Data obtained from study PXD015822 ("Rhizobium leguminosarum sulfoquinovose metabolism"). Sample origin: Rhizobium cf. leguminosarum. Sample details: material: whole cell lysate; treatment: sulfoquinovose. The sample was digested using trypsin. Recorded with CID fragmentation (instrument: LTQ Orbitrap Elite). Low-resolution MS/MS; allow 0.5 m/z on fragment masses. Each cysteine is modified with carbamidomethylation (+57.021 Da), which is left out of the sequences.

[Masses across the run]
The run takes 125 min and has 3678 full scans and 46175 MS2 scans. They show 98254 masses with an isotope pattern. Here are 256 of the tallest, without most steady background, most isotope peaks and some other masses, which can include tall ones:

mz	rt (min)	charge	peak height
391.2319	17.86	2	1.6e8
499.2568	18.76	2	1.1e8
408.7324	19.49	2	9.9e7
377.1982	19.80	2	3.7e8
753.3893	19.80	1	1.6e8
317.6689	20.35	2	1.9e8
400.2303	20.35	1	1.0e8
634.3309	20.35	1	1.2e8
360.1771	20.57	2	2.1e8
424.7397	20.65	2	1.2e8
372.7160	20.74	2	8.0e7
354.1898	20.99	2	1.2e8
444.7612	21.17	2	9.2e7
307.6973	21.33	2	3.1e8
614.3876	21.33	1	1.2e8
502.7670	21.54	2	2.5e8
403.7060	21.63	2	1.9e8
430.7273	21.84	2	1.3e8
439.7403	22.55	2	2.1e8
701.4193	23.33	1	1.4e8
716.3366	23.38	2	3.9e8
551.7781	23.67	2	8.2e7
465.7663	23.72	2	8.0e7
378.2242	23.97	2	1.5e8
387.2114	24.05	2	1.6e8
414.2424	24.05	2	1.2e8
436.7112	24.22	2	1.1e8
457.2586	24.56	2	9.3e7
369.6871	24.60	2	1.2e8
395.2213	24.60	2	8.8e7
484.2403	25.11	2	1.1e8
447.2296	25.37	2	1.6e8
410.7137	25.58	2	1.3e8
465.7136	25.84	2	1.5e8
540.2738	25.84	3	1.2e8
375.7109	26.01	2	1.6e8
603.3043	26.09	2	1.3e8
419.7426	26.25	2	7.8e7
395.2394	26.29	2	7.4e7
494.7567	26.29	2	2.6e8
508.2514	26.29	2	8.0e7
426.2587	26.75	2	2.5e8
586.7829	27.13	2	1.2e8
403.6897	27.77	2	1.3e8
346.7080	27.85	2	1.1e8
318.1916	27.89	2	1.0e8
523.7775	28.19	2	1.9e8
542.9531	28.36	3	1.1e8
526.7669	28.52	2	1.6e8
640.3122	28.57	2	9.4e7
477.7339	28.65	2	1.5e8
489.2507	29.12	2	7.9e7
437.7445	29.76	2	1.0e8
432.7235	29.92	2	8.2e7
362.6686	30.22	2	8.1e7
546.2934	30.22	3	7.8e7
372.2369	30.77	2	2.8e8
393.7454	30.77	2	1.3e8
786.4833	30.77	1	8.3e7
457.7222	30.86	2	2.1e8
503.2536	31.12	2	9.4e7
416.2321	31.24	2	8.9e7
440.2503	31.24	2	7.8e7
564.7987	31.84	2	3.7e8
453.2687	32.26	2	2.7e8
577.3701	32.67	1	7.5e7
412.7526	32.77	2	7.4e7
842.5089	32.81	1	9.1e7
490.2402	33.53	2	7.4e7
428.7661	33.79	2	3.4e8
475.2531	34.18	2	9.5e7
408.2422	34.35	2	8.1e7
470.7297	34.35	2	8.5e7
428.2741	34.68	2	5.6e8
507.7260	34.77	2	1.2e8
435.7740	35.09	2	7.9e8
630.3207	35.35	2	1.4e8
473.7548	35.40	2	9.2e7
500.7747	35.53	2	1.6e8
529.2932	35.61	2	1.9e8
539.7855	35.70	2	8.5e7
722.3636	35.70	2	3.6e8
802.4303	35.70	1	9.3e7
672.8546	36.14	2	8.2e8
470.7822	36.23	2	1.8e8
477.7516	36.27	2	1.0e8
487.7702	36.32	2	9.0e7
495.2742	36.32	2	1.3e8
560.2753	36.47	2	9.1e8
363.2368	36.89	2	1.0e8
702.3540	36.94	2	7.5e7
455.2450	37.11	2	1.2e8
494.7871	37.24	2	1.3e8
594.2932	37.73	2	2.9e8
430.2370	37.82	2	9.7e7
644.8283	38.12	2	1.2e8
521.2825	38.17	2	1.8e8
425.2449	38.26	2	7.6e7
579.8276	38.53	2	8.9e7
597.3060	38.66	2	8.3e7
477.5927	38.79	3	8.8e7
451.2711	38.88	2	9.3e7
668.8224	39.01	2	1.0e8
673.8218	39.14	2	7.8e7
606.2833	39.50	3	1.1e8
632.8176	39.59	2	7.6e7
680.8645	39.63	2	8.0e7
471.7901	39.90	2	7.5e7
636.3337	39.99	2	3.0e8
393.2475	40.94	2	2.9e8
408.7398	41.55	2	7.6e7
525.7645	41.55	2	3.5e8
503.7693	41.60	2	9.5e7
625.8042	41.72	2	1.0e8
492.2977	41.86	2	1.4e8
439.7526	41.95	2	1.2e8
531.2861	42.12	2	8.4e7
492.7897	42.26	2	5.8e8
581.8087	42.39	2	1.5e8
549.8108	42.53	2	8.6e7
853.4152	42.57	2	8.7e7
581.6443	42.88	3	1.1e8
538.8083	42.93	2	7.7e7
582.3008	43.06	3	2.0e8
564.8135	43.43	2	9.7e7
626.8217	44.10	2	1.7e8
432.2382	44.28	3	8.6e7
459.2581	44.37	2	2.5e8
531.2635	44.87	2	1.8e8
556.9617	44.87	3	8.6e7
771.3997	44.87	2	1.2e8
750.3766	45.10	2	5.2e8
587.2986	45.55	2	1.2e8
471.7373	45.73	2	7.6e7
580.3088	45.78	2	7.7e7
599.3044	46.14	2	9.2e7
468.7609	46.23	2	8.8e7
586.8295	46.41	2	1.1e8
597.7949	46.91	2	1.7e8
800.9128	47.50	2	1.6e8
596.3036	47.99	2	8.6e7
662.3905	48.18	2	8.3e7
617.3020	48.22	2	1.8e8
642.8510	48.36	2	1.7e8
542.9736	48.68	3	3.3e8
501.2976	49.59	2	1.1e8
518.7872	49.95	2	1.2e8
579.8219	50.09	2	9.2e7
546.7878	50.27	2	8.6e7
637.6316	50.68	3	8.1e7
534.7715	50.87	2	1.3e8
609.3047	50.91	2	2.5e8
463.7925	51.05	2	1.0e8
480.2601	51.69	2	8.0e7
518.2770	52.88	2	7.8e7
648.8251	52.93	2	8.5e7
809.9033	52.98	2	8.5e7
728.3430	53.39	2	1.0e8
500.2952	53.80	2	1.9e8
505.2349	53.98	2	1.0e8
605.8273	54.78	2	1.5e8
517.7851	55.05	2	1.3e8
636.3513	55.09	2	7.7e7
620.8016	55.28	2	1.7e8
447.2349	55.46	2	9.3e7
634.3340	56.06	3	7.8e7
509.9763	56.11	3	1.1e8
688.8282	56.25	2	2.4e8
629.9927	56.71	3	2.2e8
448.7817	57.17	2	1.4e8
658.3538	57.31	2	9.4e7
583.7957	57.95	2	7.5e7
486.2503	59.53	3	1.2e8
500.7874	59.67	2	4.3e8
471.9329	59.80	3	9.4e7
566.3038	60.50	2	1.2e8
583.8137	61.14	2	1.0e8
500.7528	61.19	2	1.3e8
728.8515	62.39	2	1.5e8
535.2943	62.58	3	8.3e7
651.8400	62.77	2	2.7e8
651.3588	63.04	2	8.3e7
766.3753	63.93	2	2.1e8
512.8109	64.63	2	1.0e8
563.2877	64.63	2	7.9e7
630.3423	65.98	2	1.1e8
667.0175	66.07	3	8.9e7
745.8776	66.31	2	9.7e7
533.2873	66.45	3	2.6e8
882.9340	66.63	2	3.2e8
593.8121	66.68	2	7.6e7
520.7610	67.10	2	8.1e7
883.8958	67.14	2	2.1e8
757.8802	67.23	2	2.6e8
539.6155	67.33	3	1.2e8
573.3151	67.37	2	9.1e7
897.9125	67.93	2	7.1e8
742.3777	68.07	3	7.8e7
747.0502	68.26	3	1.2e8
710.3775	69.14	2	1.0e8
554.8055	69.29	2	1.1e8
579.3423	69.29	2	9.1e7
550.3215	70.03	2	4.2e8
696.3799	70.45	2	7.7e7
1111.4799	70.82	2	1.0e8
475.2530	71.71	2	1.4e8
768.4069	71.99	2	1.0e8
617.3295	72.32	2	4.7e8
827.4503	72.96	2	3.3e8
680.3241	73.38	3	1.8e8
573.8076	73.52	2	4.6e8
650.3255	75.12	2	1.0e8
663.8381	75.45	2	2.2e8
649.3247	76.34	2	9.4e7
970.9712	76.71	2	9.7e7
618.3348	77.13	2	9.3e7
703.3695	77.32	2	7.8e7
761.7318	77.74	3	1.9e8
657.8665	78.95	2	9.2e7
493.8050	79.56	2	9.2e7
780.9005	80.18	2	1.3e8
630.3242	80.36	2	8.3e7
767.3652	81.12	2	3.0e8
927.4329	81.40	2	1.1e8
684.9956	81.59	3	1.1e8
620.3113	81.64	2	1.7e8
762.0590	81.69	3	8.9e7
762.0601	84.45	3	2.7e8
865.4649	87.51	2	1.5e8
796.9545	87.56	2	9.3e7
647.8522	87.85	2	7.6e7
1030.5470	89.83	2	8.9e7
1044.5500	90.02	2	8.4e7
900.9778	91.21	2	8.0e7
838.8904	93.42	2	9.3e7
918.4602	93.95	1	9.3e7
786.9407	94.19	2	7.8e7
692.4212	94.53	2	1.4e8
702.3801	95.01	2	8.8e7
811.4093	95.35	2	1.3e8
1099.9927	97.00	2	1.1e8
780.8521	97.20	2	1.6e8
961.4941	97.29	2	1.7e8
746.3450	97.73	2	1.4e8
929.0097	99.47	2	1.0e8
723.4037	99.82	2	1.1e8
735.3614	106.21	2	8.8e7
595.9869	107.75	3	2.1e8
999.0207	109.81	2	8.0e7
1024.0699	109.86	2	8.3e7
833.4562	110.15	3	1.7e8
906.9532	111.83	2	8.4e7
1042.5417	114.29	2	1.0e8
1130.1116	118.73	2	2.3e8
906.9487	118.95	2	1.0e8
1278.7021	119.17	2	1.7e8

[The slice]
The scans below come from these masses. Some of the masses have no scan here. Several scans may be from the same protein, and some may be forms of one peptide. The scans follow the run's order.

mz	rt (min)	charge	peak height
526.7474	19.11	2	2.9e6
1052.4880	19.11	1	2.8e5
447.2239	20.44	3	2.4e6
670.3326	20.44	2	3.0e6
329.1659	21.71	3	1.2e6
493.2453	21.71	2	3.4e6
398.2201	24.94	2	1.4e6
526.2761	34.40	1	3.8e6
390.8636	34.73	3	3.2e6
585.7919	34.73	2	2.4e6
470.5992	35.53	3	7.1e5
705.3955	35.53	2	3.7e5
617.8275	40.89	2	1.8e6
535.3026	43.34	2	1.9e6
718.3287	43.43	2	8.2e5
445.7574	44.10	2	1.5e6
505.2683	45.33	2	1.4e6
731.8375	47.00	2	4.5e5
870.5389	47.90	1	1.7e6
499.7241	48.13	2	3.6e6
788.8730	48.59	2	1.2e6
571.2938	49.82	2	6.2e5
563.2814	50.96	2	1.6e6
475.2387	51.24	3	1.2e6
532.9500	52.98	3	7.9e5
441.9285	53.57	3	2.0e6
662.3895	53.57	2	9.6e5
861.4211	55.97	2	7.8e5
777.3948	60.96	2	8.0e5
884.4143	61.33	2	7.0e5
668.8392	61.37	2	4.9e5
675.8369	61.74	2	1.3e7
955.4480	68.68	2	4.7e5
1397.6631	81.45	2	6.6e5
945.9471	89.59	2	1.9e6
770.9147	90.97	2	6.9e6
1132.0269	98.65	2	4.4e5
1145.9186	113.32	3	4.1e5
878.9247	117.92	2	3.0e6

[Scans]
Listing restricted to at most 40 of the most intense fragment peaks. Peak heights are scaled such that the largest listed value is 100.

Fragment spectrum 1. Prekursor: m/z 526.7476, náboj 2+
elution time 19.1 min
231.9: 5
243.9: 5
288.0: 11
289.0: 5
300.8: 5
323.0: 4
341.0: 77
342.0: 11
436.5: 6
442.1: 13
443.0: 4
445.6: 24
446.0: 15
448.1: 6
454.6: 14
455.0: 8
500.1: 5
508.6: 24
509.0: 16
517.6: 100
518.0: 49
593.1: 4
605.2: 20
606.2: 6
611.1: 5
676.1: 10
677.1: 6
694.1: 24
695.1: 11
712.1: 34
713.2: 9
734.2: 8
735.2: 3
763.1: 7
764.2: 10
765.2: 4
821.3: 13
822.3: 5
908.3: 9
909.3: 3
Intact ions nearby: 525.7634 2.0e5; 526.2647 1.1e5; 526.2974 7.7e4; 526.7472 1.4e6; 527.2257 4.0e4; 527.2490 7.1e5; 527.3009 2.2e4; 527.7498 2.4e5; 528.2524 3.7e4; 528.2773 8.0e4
Matched peaks: {"517.6": "precursor-H2O^2+", "341.0": "y3", "712.1": "b7", "694.1": "b7-H2O", "445.6": "y8-H2O^2+", "605.2": "y5", "454.6": "y8^2+", "821.3": "y7", "442.1": "y4", "695.1": "b7-H2O isotope", "713.2": "b7 isotope", "908.3": "y8", "734.2": "y6", "606.2": "y5 isotope", "448.1": "b5", "300.8": "b4-H2O", "611.1": "b6", "231.9": "b3", "243.9": "y2", "822.3": "y7 isotope", "593.1": "b6-H2O", "443.0": "y4 isotope", "323.0": "y3-H2O", "909.3": "y8 isotope", "735.2": "y6 isotope"}
Peptide matches:
  SGSSEYTPPK	firm
From: a variant or close relative of Glutathione-dependent disulfide-bond oxidoreductase (yghU, A0A6P0DCJ1, Rhizobium leguminosarum)

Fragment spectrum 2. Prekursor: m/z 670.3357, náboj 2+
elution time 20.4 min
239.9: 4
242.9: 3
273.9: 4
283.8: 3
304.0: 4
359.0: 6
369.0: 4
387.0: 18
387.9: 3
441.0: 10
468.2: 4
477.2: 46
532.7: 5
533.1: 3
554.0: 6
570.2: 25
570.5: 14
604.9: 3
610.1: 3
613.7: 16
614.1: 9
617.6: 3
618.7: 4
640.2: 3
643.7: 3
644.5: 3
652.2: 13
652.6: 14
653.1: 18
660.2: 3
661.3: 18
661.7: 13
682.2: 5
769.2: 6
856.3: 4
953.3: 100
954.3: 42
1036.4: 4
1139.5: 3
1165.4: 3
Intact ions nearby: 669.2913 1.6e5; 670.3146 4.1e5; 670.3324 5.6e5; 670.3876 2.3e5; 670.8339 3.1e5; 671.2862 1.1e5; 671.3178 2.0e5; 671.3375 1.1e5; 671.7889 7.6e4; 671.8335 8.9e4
Matched peaks: {"953.3": "y8", "477.2": "y8^2+", "954.3": "y8 isotope", "570.2": "y10^2+", "387.0": "b4", "661.3": "precursor-H2O^2+", "613.7": "y11^2+", "441.0": "y3", "554.0": "y4", "359.0": "a4", "682.2": "y5", "532.7": "y9-H2O^2+", "304.0": "y2", "369.0": "b4-H2O", "239.9": "b3-H2O", "1036.4": "b10", "856.3": "y7", "1139.5": "y10", "1165.4": "b11", "640.2": "b7-H2O", "387.9": "b4 isotope"}
Peptide matches:
  LSGEPSSQLHER	firm
From: Glutathione-dependent disulfide-bond oxidoreductase (yghU, A0A6P0DCJ1, Rhizobium leguminosarum)

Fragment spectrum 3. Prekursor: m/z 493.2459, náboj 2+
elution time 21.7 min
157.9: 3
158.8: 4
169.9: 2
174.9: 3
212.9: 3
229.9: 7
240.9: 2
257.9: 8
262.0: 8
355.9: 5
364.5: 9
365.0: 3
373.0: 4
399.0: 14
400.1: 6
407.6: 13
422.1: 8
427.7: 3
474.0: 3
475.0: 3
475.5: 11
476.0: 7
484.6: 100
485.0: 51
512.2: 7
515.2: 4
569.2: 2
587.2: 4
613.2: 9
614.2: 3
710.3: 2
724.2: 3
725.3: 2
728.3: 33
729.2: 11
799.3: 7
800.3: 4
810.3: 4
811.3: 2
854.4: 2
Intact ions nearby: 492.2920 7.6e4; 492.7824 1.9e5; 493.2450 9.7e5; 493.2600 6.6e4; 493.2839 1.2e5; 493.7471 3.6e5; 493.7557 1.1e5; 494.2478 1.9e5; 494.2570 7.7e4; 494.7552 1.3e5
Matched peaks: {"484.6": "precursor-H2O^2+", "485.0": "precursor-NH3^2+", "728.3": "y6", "399.0": "y3", "729.2": "y6 isotope", "613.2": "y5", "364.5": "y6^2+", "257.9": "b2", "262.0": "y2", "512.2": "y4", "799.3": "y7", "373.0": "b3", "800.3": "y7 isotope", "587.2": "b5", "724.2": "b6", "614.2": "y5 isotope", "474.0": "b4", "157.9": "y1-NH3", "174.9": "y1", "240.9": "b2-NH3", "811.3": "b7", "569.2": "b5-H2O", "725.3": "b6 isotope", "710.3": "y6-H2O"}
Peptide matches:
  WADTIHSR	firm
From: Glutathione-dependent disulfide-bond oxidoreductase (yghU, A0A6P0DCJ1, Rhizobium leguminosarum)

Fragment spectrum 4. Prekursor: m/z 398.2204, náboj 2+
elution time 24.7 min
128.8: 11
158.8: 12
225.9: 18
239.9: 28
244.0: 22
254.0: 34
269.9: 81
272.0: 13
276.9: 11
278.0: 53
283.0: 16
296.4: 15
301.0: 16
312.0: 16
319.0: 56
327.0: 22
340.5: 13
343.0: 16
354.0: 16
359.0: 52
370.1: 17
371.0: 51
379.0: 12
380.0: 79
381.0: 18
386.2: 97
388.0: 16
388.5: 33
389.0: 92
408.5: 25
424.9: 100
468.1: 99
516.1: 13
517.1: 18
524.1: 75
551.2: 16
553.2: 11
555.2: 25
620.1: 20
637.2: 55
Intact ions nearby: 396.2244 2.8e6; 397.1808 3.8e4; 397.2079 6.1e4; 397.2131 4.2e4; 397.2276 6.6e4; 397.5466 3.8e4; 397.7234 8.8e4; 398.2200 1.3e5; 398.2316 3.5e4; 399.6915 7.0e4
Matched peaks: {"424.9": "y3", "389.0": "precursor-H2O^2+", "524.1": "y4", "319.0": "y5^2+", "637.2": "y5", "371.0": "b4", "254.0": "b3-H2O", "244.0": "a3 or y2-H2O", "516.1": "b5-H2O", "272.0": "b3", "158.8": "b2"}
Peptide matches:
  ASLVYSR	good
From: Chemotaxis protein methyltransferase (HLI17_15655, A0A7Y2R5U4, Rhizobium laguerreae)

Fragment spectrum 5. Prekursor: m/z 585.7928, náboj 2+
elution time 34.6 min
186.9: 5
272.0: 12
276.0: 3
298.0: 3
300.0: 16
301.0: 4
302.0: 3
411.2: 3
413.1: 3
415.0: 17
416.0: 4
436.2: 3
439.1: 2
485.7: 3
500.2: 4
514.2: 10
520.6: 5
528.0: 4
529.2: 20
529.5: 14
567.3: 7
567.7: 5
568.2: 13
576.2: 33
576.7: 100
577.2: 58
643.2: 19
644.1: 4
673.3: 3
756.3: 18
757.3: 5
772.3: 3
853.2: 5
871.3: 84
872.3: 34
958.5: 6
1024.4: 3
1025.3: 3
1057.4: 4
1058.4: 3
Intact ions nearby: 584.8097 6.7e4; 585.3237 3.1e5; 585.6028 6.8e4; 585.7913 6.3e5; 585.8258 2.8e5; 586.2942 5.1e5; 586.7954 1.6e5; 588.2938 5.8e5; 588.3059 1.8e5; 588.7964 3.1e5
Matched peaks: {"576.7": "precursor-H2O^2+", "871.3": "y7", "872.3": "y7 isotope", "529.2": "y8^2+", "643.2": "y5", "756.3": "y6", "415.0": "b3", "300.0": "b2", "272.0": "a2", "514.2": "y4", "757.3": "y6 isotope", "853.2": "y7-H2O", "500.2": "a4", "528.0": "b4", "644.1": "y5 isotope", "416.0": "b3 isotope", "1057.4": "y8", "1024.4": "b8", "436.2": "y7^2+", "413.1": "y3", "276.0": "y2"}
Peptide matches:
  LWDIETHEK	firm
From: Phosphoribosylaminoimidazole-succinocarboxamide synthase (purC, A0A154ICM2, Rhizobium leguminosarum)

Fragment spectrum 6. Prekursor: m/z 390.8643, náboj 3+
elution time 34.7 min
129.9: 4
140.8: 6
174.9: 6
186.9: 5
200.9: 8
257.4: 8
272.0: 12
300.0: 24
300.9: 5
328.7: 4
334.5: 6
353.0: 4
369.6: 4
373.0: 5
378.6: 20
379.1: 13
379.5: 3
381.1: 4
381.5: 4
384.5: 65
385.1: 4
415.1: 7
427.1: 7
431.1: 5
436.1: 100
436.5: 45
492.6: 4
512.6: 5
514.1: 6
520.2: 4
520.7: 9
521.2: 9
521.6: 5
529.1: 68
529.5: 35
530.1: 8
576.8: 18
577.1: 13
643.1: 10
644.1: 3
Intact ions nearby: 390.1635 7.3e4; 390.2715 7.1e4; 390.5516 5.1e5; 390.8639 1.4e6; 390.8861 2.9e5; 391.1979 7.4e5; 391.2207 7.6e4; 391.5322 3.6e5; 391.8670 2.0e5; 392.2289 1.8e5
The same neutral mass as scan 5, at another charge and at about the same time. Shared peaks include that scan's b2, b3, y4, y5, y7^2+ and y8^2+.
Matched peaks: {"436.1": "y7^2+", "529.1": "y8^2+", "300.0": "b2", "378.6": "y6^2+", "272.0": "a2", "643.1": "y5", "520.7": "y8-NH3^2+ or y8-H2O^2+", "257.4": "y4^2+", "415.1": "b3", "514.1": "y4", "512.6": "b8^2+", "644.1": "y5 isotope"}
Peptide matches:
  LWDIETHEK	firm
From: Phosphoribosylaminoimidazole-succinocarboxamide synthase (purC, A0A154ICM2, Rhizobium leguminosarum)

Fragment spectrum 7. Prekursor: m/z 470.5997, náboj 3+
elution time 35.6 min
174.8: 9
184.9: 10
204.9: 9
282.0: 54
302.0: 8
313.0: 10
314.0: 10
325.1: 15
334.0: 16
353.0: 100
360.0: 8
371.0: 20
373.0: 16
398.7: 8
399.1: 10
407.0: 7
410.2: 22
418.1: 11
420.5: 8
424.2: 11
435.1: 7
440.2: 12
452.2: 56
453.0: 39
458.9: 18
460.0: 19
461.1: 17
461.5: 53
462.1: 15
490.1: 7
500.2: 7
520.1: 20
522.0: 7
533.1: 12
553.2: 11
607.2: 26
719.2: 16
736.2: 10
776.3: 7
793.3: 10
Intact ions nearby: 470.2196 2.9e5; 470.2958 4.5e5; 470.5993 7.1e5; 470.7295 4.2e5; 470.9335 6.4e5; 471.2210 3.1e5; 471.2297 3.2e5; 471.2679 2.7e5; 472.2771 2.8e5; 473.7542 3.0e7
Matched peaks: {"353.0": "y3-H2O", "371.0": "y3", "520.1": "b9^2+", "334.0": "b6^2+", "325.1": "b6-H2O^2+", "440.2": "b4", "553.2": "b5", "399.1": "b7^2+", "174.8": "y1", "500.2": "y4"}
Peptide matches:
  RLGIINENEPVR	good
From: Phosphoribosylaminoimidazole-succinocarboxamide synthase (purC, A0A154ICM2, Rhizobium leguminosarum)

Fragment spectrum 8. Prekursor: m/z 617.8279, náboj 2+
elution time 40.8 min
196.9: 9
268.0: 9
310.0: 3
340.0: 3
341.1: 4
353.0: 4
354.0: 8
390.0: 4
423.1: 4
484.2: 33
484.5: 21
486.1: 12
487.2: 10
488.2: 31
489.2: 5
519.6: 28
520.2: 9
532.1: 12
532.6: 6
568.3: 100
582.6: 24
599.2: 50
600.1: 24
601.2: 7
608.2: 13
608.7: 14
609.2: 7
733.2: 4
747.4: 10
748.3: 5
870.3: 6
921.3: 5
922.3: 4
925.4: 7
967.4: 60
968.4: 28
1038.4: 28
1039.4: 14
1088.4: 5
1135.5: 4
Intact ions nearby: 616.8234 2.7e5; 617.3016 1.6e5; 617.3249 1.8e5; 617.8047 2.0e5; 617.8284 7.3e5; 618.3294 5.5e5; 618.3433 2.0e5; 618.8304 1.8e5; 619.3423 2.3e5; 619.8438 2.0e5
Matched peaks: {"568.3": "y10^2+", "967.4": "y8", "484.2": "y8^2+", "1038.4": "y9", "519.6": "y9^2+", "968.4": "y8 isotope", "1039.4": "y9 isotope", "608.7": "precursor-H2O^2+", "608.2": "b6-H2O", "268.0": "b3", "196.9": "b2", "925.4": "b9", "870.3": "y7", "1088.4": "b10", "423.1": "y3", "1135.5": "y10", "310.0": "y2"}
Peptide matches:
  VPAPTCSVLYK	firm
From: (2Fe-2S)-binding protein (A4A59_03565, A0A154IC39, Rhizobium leguminosarum)

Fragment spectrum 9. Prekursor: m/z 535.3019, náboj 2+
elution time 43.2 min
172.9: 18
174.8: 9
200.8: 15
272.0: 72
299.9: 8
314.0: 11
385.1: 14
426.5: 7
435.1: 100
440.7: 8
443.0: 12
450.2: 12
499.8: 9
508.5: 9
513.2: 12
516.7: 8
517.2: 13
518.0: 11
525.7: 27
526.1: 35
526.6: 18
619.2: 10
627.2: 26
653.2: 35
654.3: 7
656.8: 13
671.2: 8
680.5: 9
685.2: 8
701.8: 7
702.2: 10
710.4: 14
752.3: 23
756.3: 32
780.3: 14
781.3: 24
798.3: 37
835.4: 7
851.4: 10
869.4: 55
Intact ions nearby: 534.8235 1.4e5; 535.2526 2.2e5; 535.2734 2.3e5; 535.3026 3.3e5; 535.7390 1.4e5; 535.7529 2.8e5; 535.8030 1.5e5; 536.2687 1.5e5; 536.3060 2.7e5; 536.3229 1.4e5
Matched peaks: {"435.1": "y7^2+", "272.0": "y2", "869.4": "y7", "798.3": "b7", "526.1": "precursor-H2O^2+", "756.3": "y6", "627.2": "y5", "781.3": "b7-NH3", "172.9": "a2", "200.8": "b2", "385.1": "y3", "780.3": "b7-H2O", "443.0": "b4", "513.2": "y4", "314.0": "b3 or y5^2+", "851.4": "y7-H2O", "685.2": "b6"}
Peptide matches:
  SILENQIPR	firm
From: (2Fe-2S)-binding protein (A4A59_03565, A0A154IC39, Rhizobium leguminosarum)

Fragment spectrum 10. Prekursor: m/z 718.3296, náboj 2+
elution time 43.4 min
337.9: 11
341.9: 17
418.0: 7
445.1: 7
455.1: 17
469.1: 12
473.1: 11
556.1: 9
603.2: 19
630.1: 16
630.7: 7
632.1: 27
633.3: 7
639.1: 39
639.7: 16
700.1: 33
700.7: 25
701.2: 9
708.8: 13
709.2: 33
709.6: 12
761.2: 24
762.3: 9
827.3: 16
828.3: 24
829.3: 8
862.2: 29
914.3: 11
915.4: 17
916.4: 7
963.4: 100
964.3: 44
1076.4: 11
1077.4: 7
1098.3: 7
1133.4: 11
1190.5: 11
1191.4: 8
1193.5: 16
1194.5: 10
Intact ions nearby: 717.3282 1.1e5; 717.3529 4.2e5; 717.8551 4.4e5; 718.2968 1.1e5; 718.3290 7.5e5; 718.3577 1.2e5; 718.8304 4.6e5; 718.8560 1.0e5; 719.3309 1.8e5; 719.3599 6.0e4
Matched peaks: {"963.4": "y7", "964.3": "y7 isotope", "639.1": "y11^2+", "709.2": "precursor-H2O^2+", "862.2": "y6", "632.1": "y4", "761.2": "y5", "341.9": "b5-H2O", "455.1": "b6-H2O", "469.1": "y3", "473.1": "b6", "337.9": "y2", "1190.5": "y10", "1076.4": "y8", "1133.4": "y9", "762.3": "y5 isotope", "556.1": "b7-H2O", "1191.4": "y10 isotope", "1077.4": "y8 isotope", "445.1": "a6", "633.3": "y4 isotope", "1098.3": "b11"}
Peptide matches:
  SASGGITTEYMYR	firm
From: (2Fe-2S)-binding protein (A4A59_03565, A0A154IC39, Rhizobium leguminosarum)

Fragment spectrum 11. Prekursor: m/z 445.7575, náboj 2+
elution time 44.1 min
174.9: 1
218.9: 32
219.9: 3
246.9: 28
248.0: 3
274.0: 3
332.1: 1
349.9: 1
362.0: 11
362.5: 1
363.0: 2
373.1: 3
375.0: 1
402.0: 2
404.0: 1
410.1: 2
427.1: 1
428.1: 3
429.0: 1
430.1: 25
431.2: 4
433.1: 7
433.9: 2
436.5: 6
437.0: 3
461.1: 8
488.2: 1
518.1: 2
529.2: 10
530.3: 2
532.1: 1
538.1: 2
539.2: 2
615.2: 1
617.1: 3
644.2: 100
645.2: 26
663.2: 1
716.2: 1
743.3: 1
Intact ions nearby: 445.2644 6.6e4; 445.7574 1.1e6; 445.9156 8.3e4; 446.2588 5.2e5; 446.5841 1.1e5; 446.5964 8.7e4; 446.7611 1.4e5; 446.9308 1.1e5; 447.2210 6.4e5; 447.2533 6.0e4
Matched peaks: {"644.2": "y6", "218.9": "a2", "246.9": "b2", "645.2": "y6 isotope", "430.1": "y4", "362.0": "b3", "529.2": "y5", "461.1": "b4", "433.1": "a4", "436.5": "precursor-H2O^2+", "431.2": "y4 isotope", "274.0": "y2", "373.1": "y3", "617.1": "b6", "530.3": "y5 isotope"}
Peptide matches:
  FVDVGVVR	firm
From: (2Fe-2S)-binding protein (A4A59_03565, A0A154IC39, Rhizobium leguminosarum)

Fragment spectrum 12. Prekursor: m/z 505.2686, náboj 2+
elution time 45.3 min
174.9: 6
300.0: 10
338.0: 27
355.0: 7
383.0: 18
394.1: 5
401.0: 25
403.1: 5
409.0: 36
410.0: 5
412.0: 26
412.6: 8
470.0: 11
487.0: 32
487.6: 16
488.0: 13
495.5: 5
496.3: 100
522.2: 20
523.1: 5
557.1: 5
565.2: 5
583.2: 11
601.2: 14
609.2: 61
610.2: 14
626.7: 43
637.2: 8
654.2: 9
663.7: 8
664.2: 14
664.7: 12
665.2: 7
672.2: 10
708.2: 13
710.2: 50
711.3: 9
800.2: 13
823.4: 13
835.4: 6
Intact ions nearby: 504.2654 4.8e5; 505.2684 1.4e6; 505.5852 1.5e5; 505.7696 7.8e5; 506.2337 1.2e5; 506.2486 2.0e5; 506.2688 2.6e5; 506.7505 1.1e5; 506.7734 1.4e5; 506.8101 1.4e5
Matched peaks: {"496.3": "precursor-H2O^2+", "609.2": "y5", "710.2": "y6", "409.0": "y3", "338.0": "y2", "412.0": "y7^2+", "401.0": "b4", "522.2": "y4", "383.0": "b4-H2O", "610.2": "y5 isotope", "601.2": "b6", "823.4": "y7", "470.0": "b5-H2O", "583.2": "b6-H2O", "672.2": "b7", "300.0": "b3", "654.2": "b7-H2O", "711.3": "y6 isotope", "174.9": "y1", "835.4": "b8", "523.1": "y4 isotope", "403.1": "y7-H2O^2+", "410.0": "y3 isotope"}
Peptide matches:
  ADLTSIAYR	firm
From: (2Fe-2S)-binding protein (A4A59_03565, A0A154IC39, Rhizobium leguminosarum)

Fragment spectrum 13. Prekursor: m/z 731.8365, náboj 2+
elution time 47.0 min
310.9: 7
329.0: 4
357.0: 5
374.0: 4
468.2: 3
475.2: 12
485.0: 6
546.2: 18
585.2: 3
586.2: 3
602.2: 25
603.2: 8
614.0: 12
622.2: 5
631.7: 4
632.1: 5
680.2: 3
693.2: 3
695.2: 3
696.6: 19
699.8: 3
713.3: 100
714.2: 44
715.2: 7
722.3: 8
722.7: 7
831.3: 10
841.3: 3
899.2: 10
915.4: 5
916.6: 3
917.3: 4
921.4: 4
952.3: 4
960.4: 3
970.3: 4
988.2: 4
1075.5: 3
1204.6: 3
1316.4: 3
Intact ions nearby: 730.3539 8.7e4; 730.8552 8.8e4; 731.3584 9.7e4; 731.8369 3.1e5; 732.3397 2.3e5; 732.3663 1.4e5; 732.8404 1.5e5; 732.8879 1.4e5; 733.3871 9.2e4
Matched peaks: {"713.3": "b6-H2O", "714.2": "b6-H2O isotope", "546.2": "y5", "614.0": "b5-H2O", "475.2": "y4", "831.3": "y7", "899.2": "b7-H2O", "722.7": "precursor-H2O^2+", "485.0": "b4-H2O", "357.0": "y3-NH3", "632.1": "b5", "970.3": "b8-H2O", "917.3": "b7", "374.0": "y3", "988.2": "b8", "960.4": "y8", "1204.6": "y10", "1075.5": "y9", "1316.4": "b11"}
Peptide matches:
  EEEDEVWATQVK	firm
From: (2Fe-2S)-binding protein (A4A59_03565, A0A154IC39, Rhizobium leguminosarum)

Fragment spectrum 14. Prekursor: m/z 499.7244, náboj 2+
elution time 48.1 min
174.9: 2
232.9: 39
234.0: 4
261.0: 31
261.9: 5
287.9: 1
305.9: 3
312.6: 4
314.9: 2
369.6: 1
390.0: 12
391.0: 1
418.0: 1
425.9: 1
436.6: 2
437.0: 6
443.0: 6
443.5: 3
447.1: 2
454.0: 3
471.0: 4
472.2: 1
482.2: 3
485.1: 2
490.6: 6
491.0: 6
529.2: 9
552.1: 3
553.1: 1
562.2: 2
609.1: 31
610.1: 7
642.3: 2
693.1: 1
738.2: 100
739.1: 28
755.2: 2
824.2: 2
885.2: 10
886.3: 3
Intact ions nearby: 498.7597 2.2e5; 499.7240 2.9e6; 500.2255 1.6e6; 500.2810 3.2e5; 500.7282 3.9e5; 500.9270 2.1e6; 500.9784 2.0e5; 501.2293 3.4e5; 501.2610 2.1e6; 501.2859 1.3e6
Matched peaks: {"738.2": "y6", "232.9": "a2", "261.0": "b2", "609.1": "y5", "739.1": "y6 isotope", "390.0": "b3", "885.2": "y7", "610.1": "y5 isotope", "490.6": "precursor-H2O^2+", "437.0": "y3", "443.0": "y7^2+", "305.9": "y2", "886.3": "y7 isotope", "552.1": "y4", "447.1": "b4", "174.9": "y1", "824.2": "b7", "391.0": "b3 isotope", "693.1": "b6"}
Peptide matches:
  LFEGDMMR	firm
From: Phosphoribosylaminoimidazole-succinocarboxamide synthase (purC, A0A154ICM2, Rhizobium leguminosarum)

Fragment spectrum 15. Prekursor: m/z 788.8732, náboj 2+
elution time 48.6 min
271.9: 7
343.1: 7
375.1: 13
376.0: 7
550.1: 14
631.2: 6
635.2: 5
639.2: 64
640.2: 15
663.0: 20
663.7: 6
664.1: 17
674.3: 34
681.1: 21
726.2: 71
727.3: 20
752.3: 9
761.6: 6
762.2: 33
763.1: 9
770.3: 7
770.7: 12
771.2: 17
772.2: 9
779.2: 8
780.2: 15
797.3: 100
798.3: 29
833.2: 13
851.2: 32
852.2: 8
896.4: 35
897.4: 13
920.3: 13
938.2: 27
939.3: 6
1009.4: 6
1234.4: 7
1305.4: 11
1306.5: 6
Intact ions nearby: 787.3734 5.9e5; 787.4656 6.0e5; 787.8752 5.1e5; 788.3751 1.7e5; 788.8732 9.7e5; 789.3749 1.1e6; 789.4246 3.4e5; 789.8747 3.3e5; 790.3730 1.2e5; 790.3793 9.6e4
Matched peaks: {"797.3": "y9", "726.2": "y8", "639.2": "y7", "896.4": "y10", "762.2": "b6-H2O", "851.2": "b7", "798.3": "y9 isotope", "938.2": "b8", "681.1": "b5", "727.3": "y8 isotope", "663.0": "b5-H2O", "780.2": "b6", "640.2": "y7 isotope", "550.1": "b4-H2O", "897.4": "y10 isotope", "920.3": "b8-H2O", "833.2": "b7-H2O", "1305.4": "b13", "763.1": "b6-H2O isotope", "752.3": "a6", "779.2": "y9-H2O", "852.2": "b7 isotope", "1234.4": "b12", "271.9": "y2", "343.1": "y3", "939.3": "b8 isotope", "1306.5": "b13 isotope", "1009.4": "y11"}
Peptide matches:
  EYCDLVASPAGAAPR	firm
From: Chemotaxis protein methyltransferase (HLI17_15655, A0A7Y2R5U4, Rhizobium laguerreae)

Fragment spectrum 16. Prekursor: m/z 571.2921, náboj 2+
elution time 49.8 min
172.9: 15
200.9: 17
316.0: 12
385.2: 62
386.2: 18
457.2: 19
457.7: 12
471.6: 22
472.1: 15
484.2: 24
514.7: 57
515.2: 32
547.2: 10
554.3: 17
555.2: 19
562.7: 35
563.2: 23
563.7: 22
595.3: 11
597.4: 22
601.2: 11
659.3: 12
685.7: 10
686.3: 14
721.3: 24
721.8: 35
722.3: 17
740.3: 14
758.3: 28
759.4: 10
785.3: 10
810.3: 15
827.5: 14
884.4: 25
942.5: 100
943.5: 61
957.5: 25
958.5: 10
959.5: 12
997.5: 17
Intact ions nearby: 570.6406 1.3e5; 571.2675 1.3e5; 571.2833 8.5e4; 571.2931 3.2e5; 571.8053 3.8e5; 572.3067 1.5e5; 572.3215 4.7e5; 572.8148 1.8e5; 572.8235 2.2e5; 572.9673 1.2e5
Matched peaks: no ion series assigned
Peptide matches: not identified

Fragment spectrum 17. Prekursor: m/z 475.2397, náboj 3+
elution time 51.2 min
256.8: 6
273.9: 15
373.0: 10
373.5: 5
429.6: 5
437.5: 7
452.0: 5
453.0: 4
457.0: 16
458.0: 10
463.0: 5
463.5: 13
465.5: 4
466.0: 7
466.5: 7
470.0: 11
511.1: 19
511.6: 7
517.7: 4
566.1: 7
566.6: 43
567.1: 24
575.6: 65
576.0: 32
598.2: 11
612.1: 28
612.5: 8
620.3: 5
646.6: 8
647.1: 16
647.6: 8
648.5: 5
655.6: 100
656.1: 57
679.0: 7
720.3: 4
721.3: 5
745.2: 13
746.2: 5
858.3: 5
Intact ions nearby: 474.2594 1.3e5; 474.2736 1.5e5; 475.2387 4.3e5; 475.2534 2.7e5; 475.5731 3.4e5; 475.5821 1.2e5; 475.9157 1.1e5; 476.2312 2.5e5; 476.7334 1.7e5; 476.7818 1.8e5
Matched peaks: {"655.6": "y10^2+", "575.6": "y9^2+", "566.6": "y9-H2O^2+", "511.1": "y4", "647.1": "y10-NH3^2+ or y10-H2O^2+", "457.0": "b7^2+", "273.9": "b2", "745.2": "y6", "598.2": "y5", "373.0": "y6^2+", "566.1": "b4", "679.0": "b5", "429.6": "y7^2+", "858.3": "y7", "746.2": "y6 isotope"}
Peptide matches:
  ICEYIFSHLNK	firm
From: Phosphoribosylaminoimidazole-succinocarboxamide synthase (purC, A0A154ICM2, Rhizobium leguminosarum)

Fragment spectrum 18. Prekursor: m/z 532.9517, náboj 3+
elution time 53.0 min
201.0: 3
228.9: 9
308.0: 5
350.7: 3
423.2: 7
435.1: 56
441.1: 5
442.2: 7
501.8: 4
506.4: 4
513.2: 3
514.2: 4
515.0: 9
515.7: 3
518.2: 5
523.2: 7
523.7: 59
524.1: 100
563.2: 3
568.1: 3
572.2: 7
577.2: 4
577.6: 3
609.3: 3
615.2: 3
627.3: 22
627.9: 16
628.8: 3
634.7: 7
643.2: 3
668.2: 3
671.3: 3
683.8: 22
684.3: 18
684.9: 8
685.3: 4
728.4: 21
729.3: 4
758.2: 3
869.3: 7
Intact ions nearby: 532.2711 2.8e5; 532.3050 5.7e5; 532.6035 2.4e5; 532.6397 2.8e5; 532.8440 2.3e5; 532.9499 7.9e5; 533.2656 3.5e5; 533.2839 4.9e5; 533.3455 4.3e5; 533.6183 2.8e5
Matched peaks: {"435.1": "y8^2+", "683.8": "b12^2+", "728.4": "b6", "228.9": "y4^2+", "572.2": "y5", "869.3": "y8", "518.2": "b4", "729.3": "b6 isotope", "513.2": "b9^2+", "615.2": "b5", "643.2": "y6"}
Peptide matches:
  KELFPIPEADQPGR	speculative
  KEIFPIPEADQPGR	speculative
From: (2Fe-2S)-binding protein (A4A59_03565, A0A154IC39, Rhizobium leguminosarum), if the peptide is right

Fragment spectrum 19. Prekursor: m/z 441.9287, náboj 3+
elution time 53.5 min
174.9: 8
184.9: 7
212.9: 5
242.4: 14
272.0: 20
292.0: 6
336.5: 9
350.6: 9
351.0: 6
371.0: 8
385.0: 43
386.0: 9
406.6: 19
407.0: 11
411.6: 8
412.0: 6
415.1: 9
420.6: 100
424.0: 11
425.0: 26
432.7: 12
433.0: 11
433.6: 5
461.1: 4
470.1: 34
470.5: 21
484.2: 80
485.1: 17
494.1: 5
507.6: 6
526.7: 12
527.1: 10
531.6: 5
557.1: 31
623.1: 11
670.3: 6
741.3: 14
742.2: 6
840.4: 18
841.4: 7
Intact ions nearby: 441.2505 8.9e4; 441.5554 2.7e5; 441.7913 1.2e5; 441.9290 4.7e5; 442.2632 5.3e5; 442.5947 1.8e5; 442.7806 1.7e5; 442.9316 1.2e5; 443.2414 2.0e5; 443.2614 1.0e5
Matched peaks: {"420.6": "b8^2+", "484.2": "y4", "385.0": "y7^2+ or y3", "470.1": "b9^2+", "272.0": "y2", "840.4": "b8", "485.1": "y4 isotope", "741.3": "b7", "526.7": "b10^2+", "411.6": "b8-H2O^2+", "371.0": "b7^2+", "174.9": "y1", "841.4": "b8 isotope", "292.0": "y5^2+", "742.2": "b7 isotope"}
Peptide matches:
  RLGIDEGVVLPR	good
From: Phosphoribosylaminoimidazole-succinocarboxamide synthase (purC, A0A154ICM2, Rhizobium leguminosarum)

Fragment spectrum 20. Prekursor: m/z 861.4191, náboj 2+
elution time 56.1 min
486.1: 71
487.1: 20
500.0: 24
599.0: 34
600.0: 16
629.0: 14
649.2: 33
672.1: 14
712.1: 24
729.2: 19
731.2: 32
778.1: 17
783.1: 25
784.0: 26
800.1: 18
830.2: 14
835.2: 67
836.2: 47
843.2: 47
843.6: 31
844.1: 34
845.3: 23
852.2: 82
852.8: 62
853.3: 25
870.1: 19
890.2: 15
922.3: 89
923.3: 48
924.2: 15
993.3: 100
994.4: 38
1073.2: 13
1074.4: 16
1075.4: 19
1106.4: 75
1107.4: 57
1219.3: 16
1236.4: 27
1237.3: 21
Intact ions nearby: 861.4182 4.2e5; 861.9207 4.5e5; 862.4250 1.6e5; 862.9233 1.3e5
Matched peaks: {"993.3": "y9", "922.3": "y8", "852.2": "precursor-H2O^2+", "1106.4": "y10", "486.1": "y4", "835.2": "y7", "1107.4": "y10 isotope", "923.3": "y8 isotope", "994.4": "y9 isotope", "599.0": "b6-NH3", "649.2": "y5", "1236.4": "b12", "783.1": "b8-NH3", "500.0": "b5-NH3", "712.1": "b7-NH3", "1237.3": "b12 isotope", "487.1": "y4 isotope", "729.2": "b7", "870.1": "b9-NH3", "800.1": "b8", "778.1": "y6", "1219.3": "b12-NH3", "600.0": "b6-NH3 isotope", "1073.2": "b11"}
Peptide matches:
  QGSDEVLASGEYPLTR	good
From: Chemotaxis protein methyltransferase (HLI17_15655, A0A7Y2R5U4, Rhizobium laguerreae)

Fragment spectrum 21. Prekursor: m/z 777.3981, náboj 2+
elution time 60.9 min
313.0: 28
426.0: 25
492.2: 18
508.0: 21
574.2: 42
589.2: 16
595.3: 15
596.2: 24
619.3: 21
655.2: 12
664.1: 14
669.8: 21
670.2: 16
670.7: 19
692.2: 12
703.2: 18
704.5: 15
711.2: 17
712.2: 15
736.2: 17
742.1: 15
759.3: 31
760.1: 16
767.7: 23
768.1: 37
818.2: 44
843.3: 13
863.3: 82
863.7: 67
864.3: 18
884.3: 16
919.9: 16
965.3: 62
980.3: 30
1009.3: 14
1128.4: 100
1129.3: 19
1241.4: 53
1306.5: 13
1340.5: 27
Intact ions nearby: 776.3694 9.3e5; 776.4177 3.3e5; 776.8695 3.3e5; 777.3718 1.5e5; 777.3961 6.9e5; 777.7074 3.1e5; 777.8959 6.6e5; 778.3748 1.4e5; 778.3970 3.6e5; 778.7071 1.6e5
Matched peaks: {"1128.4": "y9", "965.3": "y8", "1241.4": "y10", "818.2": "y7", "574.2": "y5", "768.1": "precursor-H2O^2+", "980.3": "b8", "313.0": "b3", "1340.5": "y11", "426.0": "b4", "1129.3": "y9 isotope", "703.2": "y6", "736.2": "b6", "711.2": "y12-H2O^2+", "589.2": "b5", "1306.5": "b11"}
Peptide matches:
  NVVIYFDEPTQTK	firm
From: Chemotaxis protein methyltransferase (HLI17_15655, A0A7Y2R5U4, Rhizobium laguerreae)

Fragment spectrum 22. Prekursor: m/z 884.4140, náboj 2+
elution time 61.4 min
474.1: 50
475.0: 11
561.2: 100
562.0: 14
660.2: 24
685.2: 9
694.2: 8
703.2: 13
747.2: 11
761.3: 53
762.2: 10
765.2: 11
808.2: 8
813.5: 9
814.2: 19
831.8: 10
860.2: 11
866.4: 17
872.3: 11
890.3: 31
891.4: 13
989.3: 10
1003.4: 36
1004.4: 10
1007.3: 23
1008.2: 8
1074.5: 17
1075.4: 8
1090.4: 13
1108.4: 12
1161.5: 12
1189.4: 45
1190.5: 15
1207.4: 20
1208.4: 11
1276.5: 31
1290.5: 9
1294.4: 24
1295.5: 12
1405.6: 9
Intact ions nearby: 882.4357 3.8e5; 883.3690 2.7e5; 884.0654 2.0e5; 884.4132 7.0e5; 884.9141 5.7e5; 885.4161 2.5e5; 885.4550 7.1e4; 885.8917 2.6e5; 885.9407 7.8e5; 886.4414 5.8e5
Matched peaks: {"561.2": "y5", "761.3": "y7", "474.1": "y4", "1189.4": "b12-H2O", "1003.4": "y9", "1276.5": "b13-H2O", "890.3": "y8", "660.2": "y6", "1294.4": "b13", "1007.3": "b10", "1207.4": "b12", "1074.5": "y10", "1190.5": "b12-H2O isotope", "562.0": "y5 isotope", "703.2": "y13^2+", "1090.4": "b11-H2O", "891.4": "y8 isotope", "1161.5": "y11", "1108.4": "b11", "1295.5": "b13 isotope", "747.2": "b8-H2O", "765.2": "b8", "872.3": "y8-H2O", "1208.4": "b12 isotope", "860.2": "b9-H2O", "475.0": "y4 isotope", "989.3": "b10-H2O", "762.2": "y7 isotope", "1004.4": "y9 isotope", "1405.6": "y13", "1290.5": "y12", "694.2": "b7", "1075.4": "y10 isotope", "1008.2": "b10 isotope"}
Peptide matches:
  AGAYDESALETVSPAMR	firm
From: Chemotaxis protein methyltransferase (HLI17_15655, A0A7Y2R5U4, Rhizobium laguerreae)

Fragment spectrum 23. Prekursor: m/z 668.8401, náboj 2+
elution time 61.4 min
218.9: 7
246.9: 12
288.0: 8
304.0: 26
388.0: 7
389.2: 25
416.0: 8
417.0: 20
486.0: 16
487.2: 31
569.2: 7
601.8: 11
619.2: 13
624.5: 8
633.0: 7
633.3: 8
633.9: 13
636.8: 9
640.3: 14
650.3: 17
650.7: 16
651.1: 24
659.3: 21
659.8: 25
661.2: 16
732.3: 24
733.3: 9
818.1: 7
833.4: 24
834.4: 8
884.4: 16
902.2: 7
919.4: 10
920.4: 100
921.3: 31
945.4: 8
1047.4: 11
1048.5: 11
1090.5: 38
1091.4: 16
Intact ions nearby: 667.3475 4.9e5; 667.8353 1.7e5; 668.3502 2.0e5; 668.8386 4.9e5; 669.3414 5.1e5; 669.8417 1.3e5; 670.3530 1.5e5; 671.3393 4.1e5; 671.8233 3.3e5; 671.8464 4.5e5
Matched peaks: {"920.4": "y8", "1090.5": "y10", "921.3": "y8 isotope", "304.0": "y2 or b3", "389.2": "a4", "659.8": "precursor-H2O^2+", "732.3": "y6", "833.4": "y7", "417.0": "y3 or b4", "661.2": "y5", "1091.4": "y10 isotope", "486.0": "b5-H2O", "619.2": "y11^2+", "246.9": "b2", "733.3": "y6 isotope", "834.4": "y7 isotope", "218.9": "a2"}
Peptide matches:
  VFGISTAEDIER	firm
From: Uncharacterized protein (A4U53_01045, A0A179BUS5, Rhizobium leguminosarum)

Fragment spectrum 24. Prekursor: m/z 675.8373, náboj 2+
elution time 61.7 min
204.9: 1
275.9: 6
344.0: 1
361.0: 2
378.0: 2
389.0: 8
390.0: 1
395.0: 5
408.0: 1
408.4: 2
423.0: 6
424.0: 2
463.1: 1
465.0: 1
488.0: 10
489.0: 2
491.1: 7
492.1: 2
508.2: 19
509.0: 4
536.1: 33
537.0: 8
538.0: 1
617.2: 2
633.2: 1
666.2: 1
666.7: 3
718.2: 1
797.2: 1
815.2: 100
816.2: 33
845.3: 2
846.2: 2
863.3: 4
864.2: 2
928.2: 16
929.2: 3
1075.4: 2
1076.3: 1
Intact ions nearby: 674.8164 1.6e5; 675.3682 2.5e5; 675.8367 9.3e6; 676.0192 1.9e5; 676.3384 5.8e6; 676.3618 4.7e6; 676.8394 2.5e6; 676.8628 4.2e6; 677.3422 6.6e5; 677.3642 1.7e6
Matched peaks: {"815.2": "y7", "536.1": "b5", "816.2": "y7 isotope", "508.2": "a5", "928.2": "y8", "488.0": "y4", "537.0": "b5 isotope", "423.0": "b4", "275.9": "b3", "395.0": "a4", "863.3": "b8", "929.2": "y8 isotope", "666.7": "precursor-H2O^2+", "864.2": "b8 isotope", "1075.4": "y9", "845.3": "b8-H2O", "424.0": "b4 isotope", "489.0": "y4 isotope", "633.2": "b6", "1076.3": "y9 isotope"}
Peptide matches:
  FGAFLPTEPSER	firm
From: a variant or close relative of Glutathione-dependent disulfide-bond oxidoreductase (yghU, A0A6P0DCJ1, Rhizobium leguminosarum)

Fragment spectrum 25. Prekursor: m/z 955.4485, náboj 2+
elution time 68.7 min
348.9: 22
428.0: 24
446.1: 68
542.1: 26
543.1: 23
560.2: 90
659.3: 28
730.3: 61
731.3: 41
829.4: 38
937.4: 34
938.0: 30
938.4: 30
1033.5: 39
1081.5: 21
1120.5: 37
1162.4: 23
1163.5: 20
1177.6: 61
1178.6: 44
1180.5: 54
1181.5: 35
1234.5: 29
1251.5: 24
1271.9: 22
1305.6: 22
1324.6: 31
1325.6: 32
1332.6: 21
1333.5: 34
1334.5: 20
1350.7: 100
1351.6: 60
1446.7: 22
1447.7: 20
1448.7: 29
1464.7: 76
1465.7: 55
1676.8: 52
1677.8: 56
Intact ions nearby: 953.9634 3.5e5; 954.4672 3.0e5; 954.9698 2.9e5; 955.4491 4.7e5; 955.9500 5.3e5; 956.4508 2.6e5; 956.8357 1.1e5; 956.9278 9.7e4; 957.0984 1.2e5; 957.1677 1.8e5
Matched peaks: {"1350.7": "b14", "560.2": "y5", "1464.7": "b15", "446.1": "y4", "730.3": "y7", "1177.6": "y12", "1351.6": "b14 isotope", "1677.8": "b17 isotope", "1465.7": "b15 isotope", "1180.5": "b12", "1676.8": "b17", "1178.6": "y12 isotope", "1033.5": "y10", "829.4": "y8", "1120.5": "y11", "1181.5": "b12 isotope", "1325.6": "y13 isotope", "1324.6": "y13", "1234.5": "b13-NH3", "659.3": "y6", "1251.5": "b13", "1162.4": "b12-H2O", "1446.7": "b15-H2O", "1081.5": "b11", "1332.6": "b14-H2O", "1163.5": "b12-H2O isotope"}
Peptide matches:
  IGDGDQFGSGFVAVNPN(+0.98)SK	good
From: Glutathione-dependent disulfide-bond oxidoreductase (yghU, A0A6P0DCJ1, Rhizobium leguminosarum)

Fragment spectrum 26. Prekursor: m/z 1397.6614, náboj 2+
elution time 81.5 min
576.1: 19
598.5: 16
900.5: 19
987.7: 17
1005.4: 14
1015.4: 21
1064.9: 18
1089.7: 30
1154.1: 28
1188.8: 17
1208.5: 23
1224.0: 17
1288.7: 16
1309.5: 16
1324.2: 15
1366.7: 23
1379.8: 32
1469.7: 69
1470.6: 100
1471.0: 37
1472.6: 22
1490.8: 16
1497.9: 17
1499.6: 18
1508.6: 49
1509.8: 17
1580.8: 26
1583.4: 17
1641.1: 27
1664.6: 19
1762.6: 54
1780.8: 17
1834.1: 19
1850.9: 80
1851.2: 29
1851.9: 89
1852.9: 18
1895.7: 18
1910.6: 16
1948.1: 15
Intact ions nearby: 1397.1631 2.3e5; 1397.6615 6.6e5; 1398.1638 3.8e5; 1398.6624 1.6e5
Matched peaks: no ion series assigned
Peptide matches: none found

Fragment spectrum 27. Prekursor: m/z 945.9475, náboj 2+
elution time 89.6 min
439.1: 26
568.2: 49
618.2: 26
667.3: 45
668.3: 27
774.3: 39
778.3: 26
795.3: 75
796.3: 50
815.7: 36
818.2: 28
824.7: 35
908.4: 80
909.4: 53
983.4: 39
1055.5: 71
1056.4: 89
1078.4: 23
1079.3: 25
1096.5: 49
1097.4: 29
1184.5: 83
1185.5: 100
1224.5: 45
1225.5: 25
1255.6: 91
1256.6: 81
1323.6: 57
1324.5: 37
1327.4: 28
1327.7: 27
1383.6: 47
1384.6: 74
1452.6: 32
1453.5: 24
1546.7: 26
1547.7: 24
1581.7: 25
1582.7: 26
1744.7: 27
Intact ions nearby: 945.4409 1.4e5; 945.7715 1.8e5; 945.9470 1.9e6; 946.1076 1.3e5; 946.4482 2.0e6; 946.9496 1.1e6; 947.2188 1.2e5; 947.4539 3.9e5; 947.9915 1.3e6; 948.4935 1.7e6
Matched peaks: {"1255.6": "y10", "1184.5": "y9", "1256.6": "y10 isotope", "908.4": "y7", "795.3": "y6", "1055.5": "y8", "1323.6": "b12", "909.4": "y7 isotope", "796.3": "y6 isotope", "1096.5": "b10", "568.2": "y4", "1383.6": "y12", "667.3": "y5", "1224.5": "b11", "774.3": "y13^2+", "983.4": "b9", "1324.5": "b12 isotope", "824.7": "y14^2+", "1452.6": "b13", "1097.4": "b10 isotope", "818.2": "b8-H2O", "1744.7": "b15", "618.2": "b6-H2O", "1546.7": "y13", "1582.7": "b14 isotope", "778.3": "y6-NH3", "439.1": "y3", "1225.5": "b11 isotope", "1581.7": "b14", "1547.7": "y13 isotope", "1453.5": "b13 isotope", "1078.4": "b10-H2O"}
Peptide matches:
  GWTYGAAEFLQVEEYK	firm
From: Glutathione-dependent disulfide-bond oxidoreductase (yghU, A0A6P0DCJ1, Rhizobium leguminosarum)

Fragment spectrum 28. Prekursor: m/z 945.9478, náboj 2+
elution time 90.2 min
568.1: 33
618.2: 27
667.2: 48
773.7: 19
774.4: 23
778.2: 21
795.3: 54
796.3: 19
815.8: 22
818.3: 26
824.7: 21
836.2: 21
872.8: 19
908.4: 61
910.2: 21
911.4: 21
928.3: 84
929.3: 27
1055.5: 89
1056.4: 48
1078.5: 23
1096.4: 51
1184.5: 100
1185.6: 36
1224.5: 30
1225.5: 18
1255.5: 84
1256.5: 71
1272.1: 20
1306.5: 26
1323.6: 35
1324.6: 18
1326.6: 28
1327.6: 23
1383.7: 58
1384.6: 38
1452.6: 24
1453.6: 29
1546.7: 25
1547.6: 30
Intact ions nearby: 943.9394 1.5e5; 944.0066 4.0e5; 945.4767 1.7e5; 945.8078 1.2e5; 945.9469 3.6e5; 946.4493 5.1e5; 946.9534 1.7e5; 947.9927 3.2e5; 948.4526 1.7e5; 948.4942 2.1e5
The same precursor as scan 27. Recurring here: scan 27's y6, y7, y8, y9, y10, y12, y13 and y13^2+.
Matched peaks: {"1184.5": "y9", "1055.5": "y8", "1255.5": "y10", "1256.5": "y10 isotope", "908.4": "y7", "1383.7": "y12", "795.3": "y6", "1096.4": "b10", "1056.4": "y8 isotope", "667.2": "y5", "1384.6": "y12 isotope", "1185.6": "y9 isotope", "1323.6": "b12", "568.1": "y4", "1224.5": "b11", "1326.6": "y11", "618.2": "b6-H2O", "1306.5": "b12-NH3", "818.3": "b8-H2O", "1546.7": "y13", "1452.6": "b13", "1078.5": "b10-H2O", "1327.6": "y11 isotope", "774.4": "y13^2+", "836.2": "b8", "796.3": "y6 isotope", "1324.6": "b12 isotope", "1225.5": "b11 isotope"}
Peptide matches:
  GWTYGAAEFLQVEEYK	firm
From: Glutathione-dependent disulfide-bond oxidoreductase (yghU, A0A6P0DCJ1, Rhizobium leguminosarum)

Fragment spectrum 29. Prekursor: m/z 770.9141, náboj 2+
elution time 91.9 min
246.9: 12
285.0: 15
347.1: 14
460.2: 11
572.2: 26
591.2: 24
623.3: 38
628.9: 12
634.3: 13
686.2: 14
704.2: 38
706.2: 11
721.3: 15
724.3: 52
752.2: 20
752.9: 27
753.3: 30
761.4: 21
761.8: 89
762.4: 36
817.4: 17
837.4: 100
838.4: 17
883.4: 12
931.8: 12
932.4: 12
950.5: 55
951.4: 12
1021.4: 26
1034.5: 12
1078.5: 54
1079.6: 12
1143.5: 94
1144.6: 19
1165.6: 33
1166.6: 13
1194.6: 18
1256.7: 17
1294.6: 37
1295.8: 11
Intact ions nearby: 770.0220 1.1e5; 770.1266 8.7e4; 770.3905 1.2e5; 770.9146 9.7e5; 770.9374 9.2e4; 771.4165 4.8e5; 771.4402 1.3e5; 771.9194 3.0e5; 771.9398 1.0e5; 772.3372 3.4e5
Matched peaks: {"837.4": "y7", "761.8": "precursor-H2O^2+", "950.5": "y8", "1078.5": "y10", "724.3": "y6", "623.3": "y5", "704.2": "b7", "1294.6": "y12", "1165.6": "y11", "1021.4": "y9", "591.2": "b6", "1194.6": "b11", "817.4": "b8", "838.4": "y7 isotope", "721.3": "y13^2+", "686.2": "b7-H2O", "347.1": "y3", "1166.6": "y11 isotope", "932.4": "y8-H2O", "1079.6": "y10 isotope", "951.4": "y8 isotope", "246.9": "b2", "460.2": "y4"}
Peptide matches:
  VFESGAILTYLAEK	firm
From: Glutathione-dependent disulfide-bond oxidoreductase (yghU, A0A6P0DCJ1, Rhizobium leguminosarum)

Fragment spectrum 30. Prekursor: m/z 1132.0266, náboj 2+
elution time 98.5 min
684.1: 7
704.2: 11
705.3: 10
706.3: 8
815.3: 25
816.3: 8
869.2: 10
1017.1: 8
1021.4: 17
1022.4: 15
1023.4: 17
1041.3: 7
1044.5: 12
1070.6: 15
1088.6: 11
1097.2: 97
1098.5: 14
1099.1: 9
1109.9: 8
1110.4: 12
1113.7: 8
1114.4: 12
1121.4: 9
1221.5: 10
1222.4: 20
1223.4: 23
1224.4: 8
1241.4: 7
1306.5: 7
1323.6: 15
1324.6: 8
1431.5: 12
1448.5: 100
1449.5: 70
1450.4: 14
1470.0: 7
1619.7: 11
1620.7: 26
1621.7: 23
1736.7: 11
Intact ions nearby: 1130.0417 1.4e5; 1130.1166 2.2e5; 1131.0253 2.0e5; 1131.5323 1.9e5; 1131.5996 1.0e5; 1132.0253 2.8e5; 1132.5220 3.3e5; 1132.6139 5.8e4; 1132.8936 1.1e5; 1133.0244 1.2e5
Matched peaks: no ion series assigned
Peptide matches: no peptide assigned

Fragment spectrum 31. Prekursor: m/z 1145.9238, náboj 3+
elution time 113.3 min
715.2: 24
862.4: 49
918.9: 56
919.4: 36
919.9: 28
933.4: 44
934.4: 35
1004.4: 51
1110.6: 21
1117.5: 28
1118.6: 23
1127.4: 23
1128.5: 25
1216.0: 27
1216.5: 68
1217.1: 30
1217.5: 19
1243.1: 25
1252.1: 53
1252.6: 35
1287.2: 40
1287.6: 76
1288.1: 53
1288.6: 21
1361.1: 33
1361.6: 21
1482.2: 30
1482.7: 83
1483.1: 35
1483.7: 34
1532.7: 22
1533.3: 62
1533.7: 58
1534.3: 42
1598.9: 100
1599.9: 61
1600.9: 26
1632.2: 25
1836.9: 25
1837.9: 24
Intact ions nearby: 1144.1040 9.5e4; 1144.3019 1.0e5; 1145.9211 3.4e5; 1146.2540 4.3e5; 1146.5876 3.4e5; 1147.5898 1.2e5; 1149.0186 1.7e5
Matched peaks: no ion series assigned
Peptide matches: unassigned

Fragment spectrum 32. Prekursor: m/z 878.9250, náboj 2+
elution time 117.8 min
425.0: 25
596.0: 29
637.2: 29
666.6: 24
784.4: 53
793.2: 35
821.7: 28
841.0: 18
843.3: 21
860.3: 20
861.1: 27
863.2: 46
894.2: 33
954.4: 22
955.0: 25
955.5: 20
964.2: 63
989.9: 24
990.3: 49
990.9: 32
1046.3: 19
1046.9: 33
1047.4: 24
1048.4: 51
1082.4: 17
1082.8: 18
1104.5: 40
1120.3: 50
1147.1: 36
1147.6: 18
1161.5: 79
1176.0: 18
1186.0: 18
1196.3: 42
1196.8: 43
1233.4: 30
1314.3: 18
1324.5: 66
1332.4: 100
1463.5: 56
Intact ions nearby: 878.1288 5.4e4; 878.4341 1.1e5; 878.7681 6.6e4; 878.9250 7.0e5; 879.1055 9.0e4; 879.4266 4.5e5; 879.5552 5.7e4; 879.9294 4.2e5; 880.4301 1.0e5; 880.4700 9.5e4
Matched peaks: no ion series assigned
Peptide matches: unassigned

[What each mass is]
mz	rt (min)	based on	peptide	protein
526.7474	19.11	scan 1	SGSSEYTPPK	a variant or close relative of yghU
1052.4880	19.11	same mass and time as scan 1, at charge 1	SGSSEYTPPK	a variant or close relative of yghU
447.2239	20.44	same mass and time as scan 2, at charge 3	LSGEPSSQLHER	yghU
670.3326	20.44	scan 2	LSGEPSSQLHER	yghU
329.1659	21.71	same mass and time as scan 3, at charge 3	WADTIHSR	yghU
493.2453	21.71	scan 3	WADTIHSR	yghU
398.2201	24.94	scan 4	ASLVYSR	Chemotaxis protein methyltransferase (A0A7Y2R5U4)
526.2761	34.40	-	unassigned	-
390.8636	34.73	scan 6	LWDIETHEK	purC
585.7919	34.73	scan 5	LWDIETHEK	purC
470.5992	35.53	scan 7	RLGIINENEPVR	purC
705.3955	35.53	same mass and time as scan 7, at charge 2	RLGIINENEPVR	purC
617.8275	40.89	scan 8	VPAPTCSVLYK	(2Fe-2S)-binding protein (A0A154IC39)
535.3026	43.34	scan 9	SILENQIPR	(2Fe-2S)-binding protein (A0A154IC39)
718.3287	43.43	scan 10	SASGGITTEYMYR	(2Fe-2S)-binding protein (A0A154IC39)
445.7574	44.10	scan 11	FVDVGVVR	(2Fe-2S)-binding protein (A0A154IC39)
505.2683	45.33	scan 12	ADLTSIAYR	(2Fe-2S)-binding protein (A0A154IC39)
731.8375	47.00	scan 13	EEEDEVWATQVK	(2Fe-2S)-binding protein (A0A154IC39)
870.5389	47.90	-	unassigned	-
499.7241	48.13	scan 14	LFEGDMMR	purC
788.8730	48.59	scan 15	EYCDLVASPAGAAPR	Chemotaxis protein methyltransferase (A0A7Y2R5U4)
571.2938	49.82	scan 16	unassigned	-
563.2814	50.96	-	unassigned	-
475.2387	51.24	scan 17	ICEYIFSHLNK	purC
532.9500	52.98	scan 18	KELFPIPEADQPGR (only a guess)	(2Fe-2S)-binding protein (A0A154IC39), if the peptide is right
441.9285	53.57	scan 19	RLGIDEGVVLPR	purC
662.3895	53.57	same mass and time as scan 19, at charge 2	RLGIDEGVVLPR	purC
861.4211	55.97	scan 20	QGSDEVLASGEYPLTR	Chemotaxis protein methyltransferase (A0A7Y2R5U4)
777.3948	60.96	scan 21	NVVIYFDEPTQTK	Chemotaxis protein methyltransferase (A0A7Y2R5U4)
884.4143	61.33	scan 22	AGAYDESALETVSPAMR	Chemotaxis protein methyltransferase (A0A7Y2R5U4)
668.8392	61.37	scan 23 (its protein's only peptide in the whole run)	VFGISTAEDIER	Uncharacterized protein (A0A179BUS5) (rests on one peptide)
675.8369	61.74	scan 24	FGAFLPTEPSER	a variant or close relative of yghU
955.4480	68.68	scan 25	IGDGDQFGSGFVAVNPN(+0.98)SK	yghU
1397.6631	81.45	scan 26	unassigned	-
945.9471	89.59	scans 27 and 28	GWTYGAAEFLQVEEYK	yghU
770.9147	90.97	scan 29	VFESGAILTYLAEK	yghU
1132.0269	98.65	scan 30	unassigned	-
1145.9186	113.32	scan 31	unassigned	-
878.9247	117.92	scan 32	unassigned	-

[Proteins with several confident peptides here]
- Scans 1, 2, 3, 24, 25, 27, 28 and 29: 7 peptides of Glutathione-dependent disulfide-bond oxidoreductase (yghU, A0A6P0DCJ1, Rhizobium leguminosarum) or of its close relatives.
- Scans 4, 15, 20, 21 and 22: 5 peptides of Chemotaxis protein methyltransferase (HLI17_15655, A0A7Y2R5U4, Rhizobium laguerreae). These scans cover residues 11-26, 49-55, 70-84, 175-191 and 240-252 of its 302 residues.
- Scans 5, 6, 7, 14, 17 and 19: 5 peptides of Phosphoribosylaminoimidazole-succinocarboxamide synthase (purC, A0A154ICM2, Rhizobium leguminosarum). These scans cover residues 53-63, 104-115, 183-190, 204-212 and 235-246 of its 254 residues.
- Scans 8, 9, 10, 11, 12 and 13: 6 peptides of (2Fe-2S)-binding protein (A4A59_03565, A0A154IC39, Rhizobium leguminosarum). These scans cover residues 86-93, 136-147, 156-179, 234-242 and 256-264 of its 281 residues. Scan 18 may belong here too.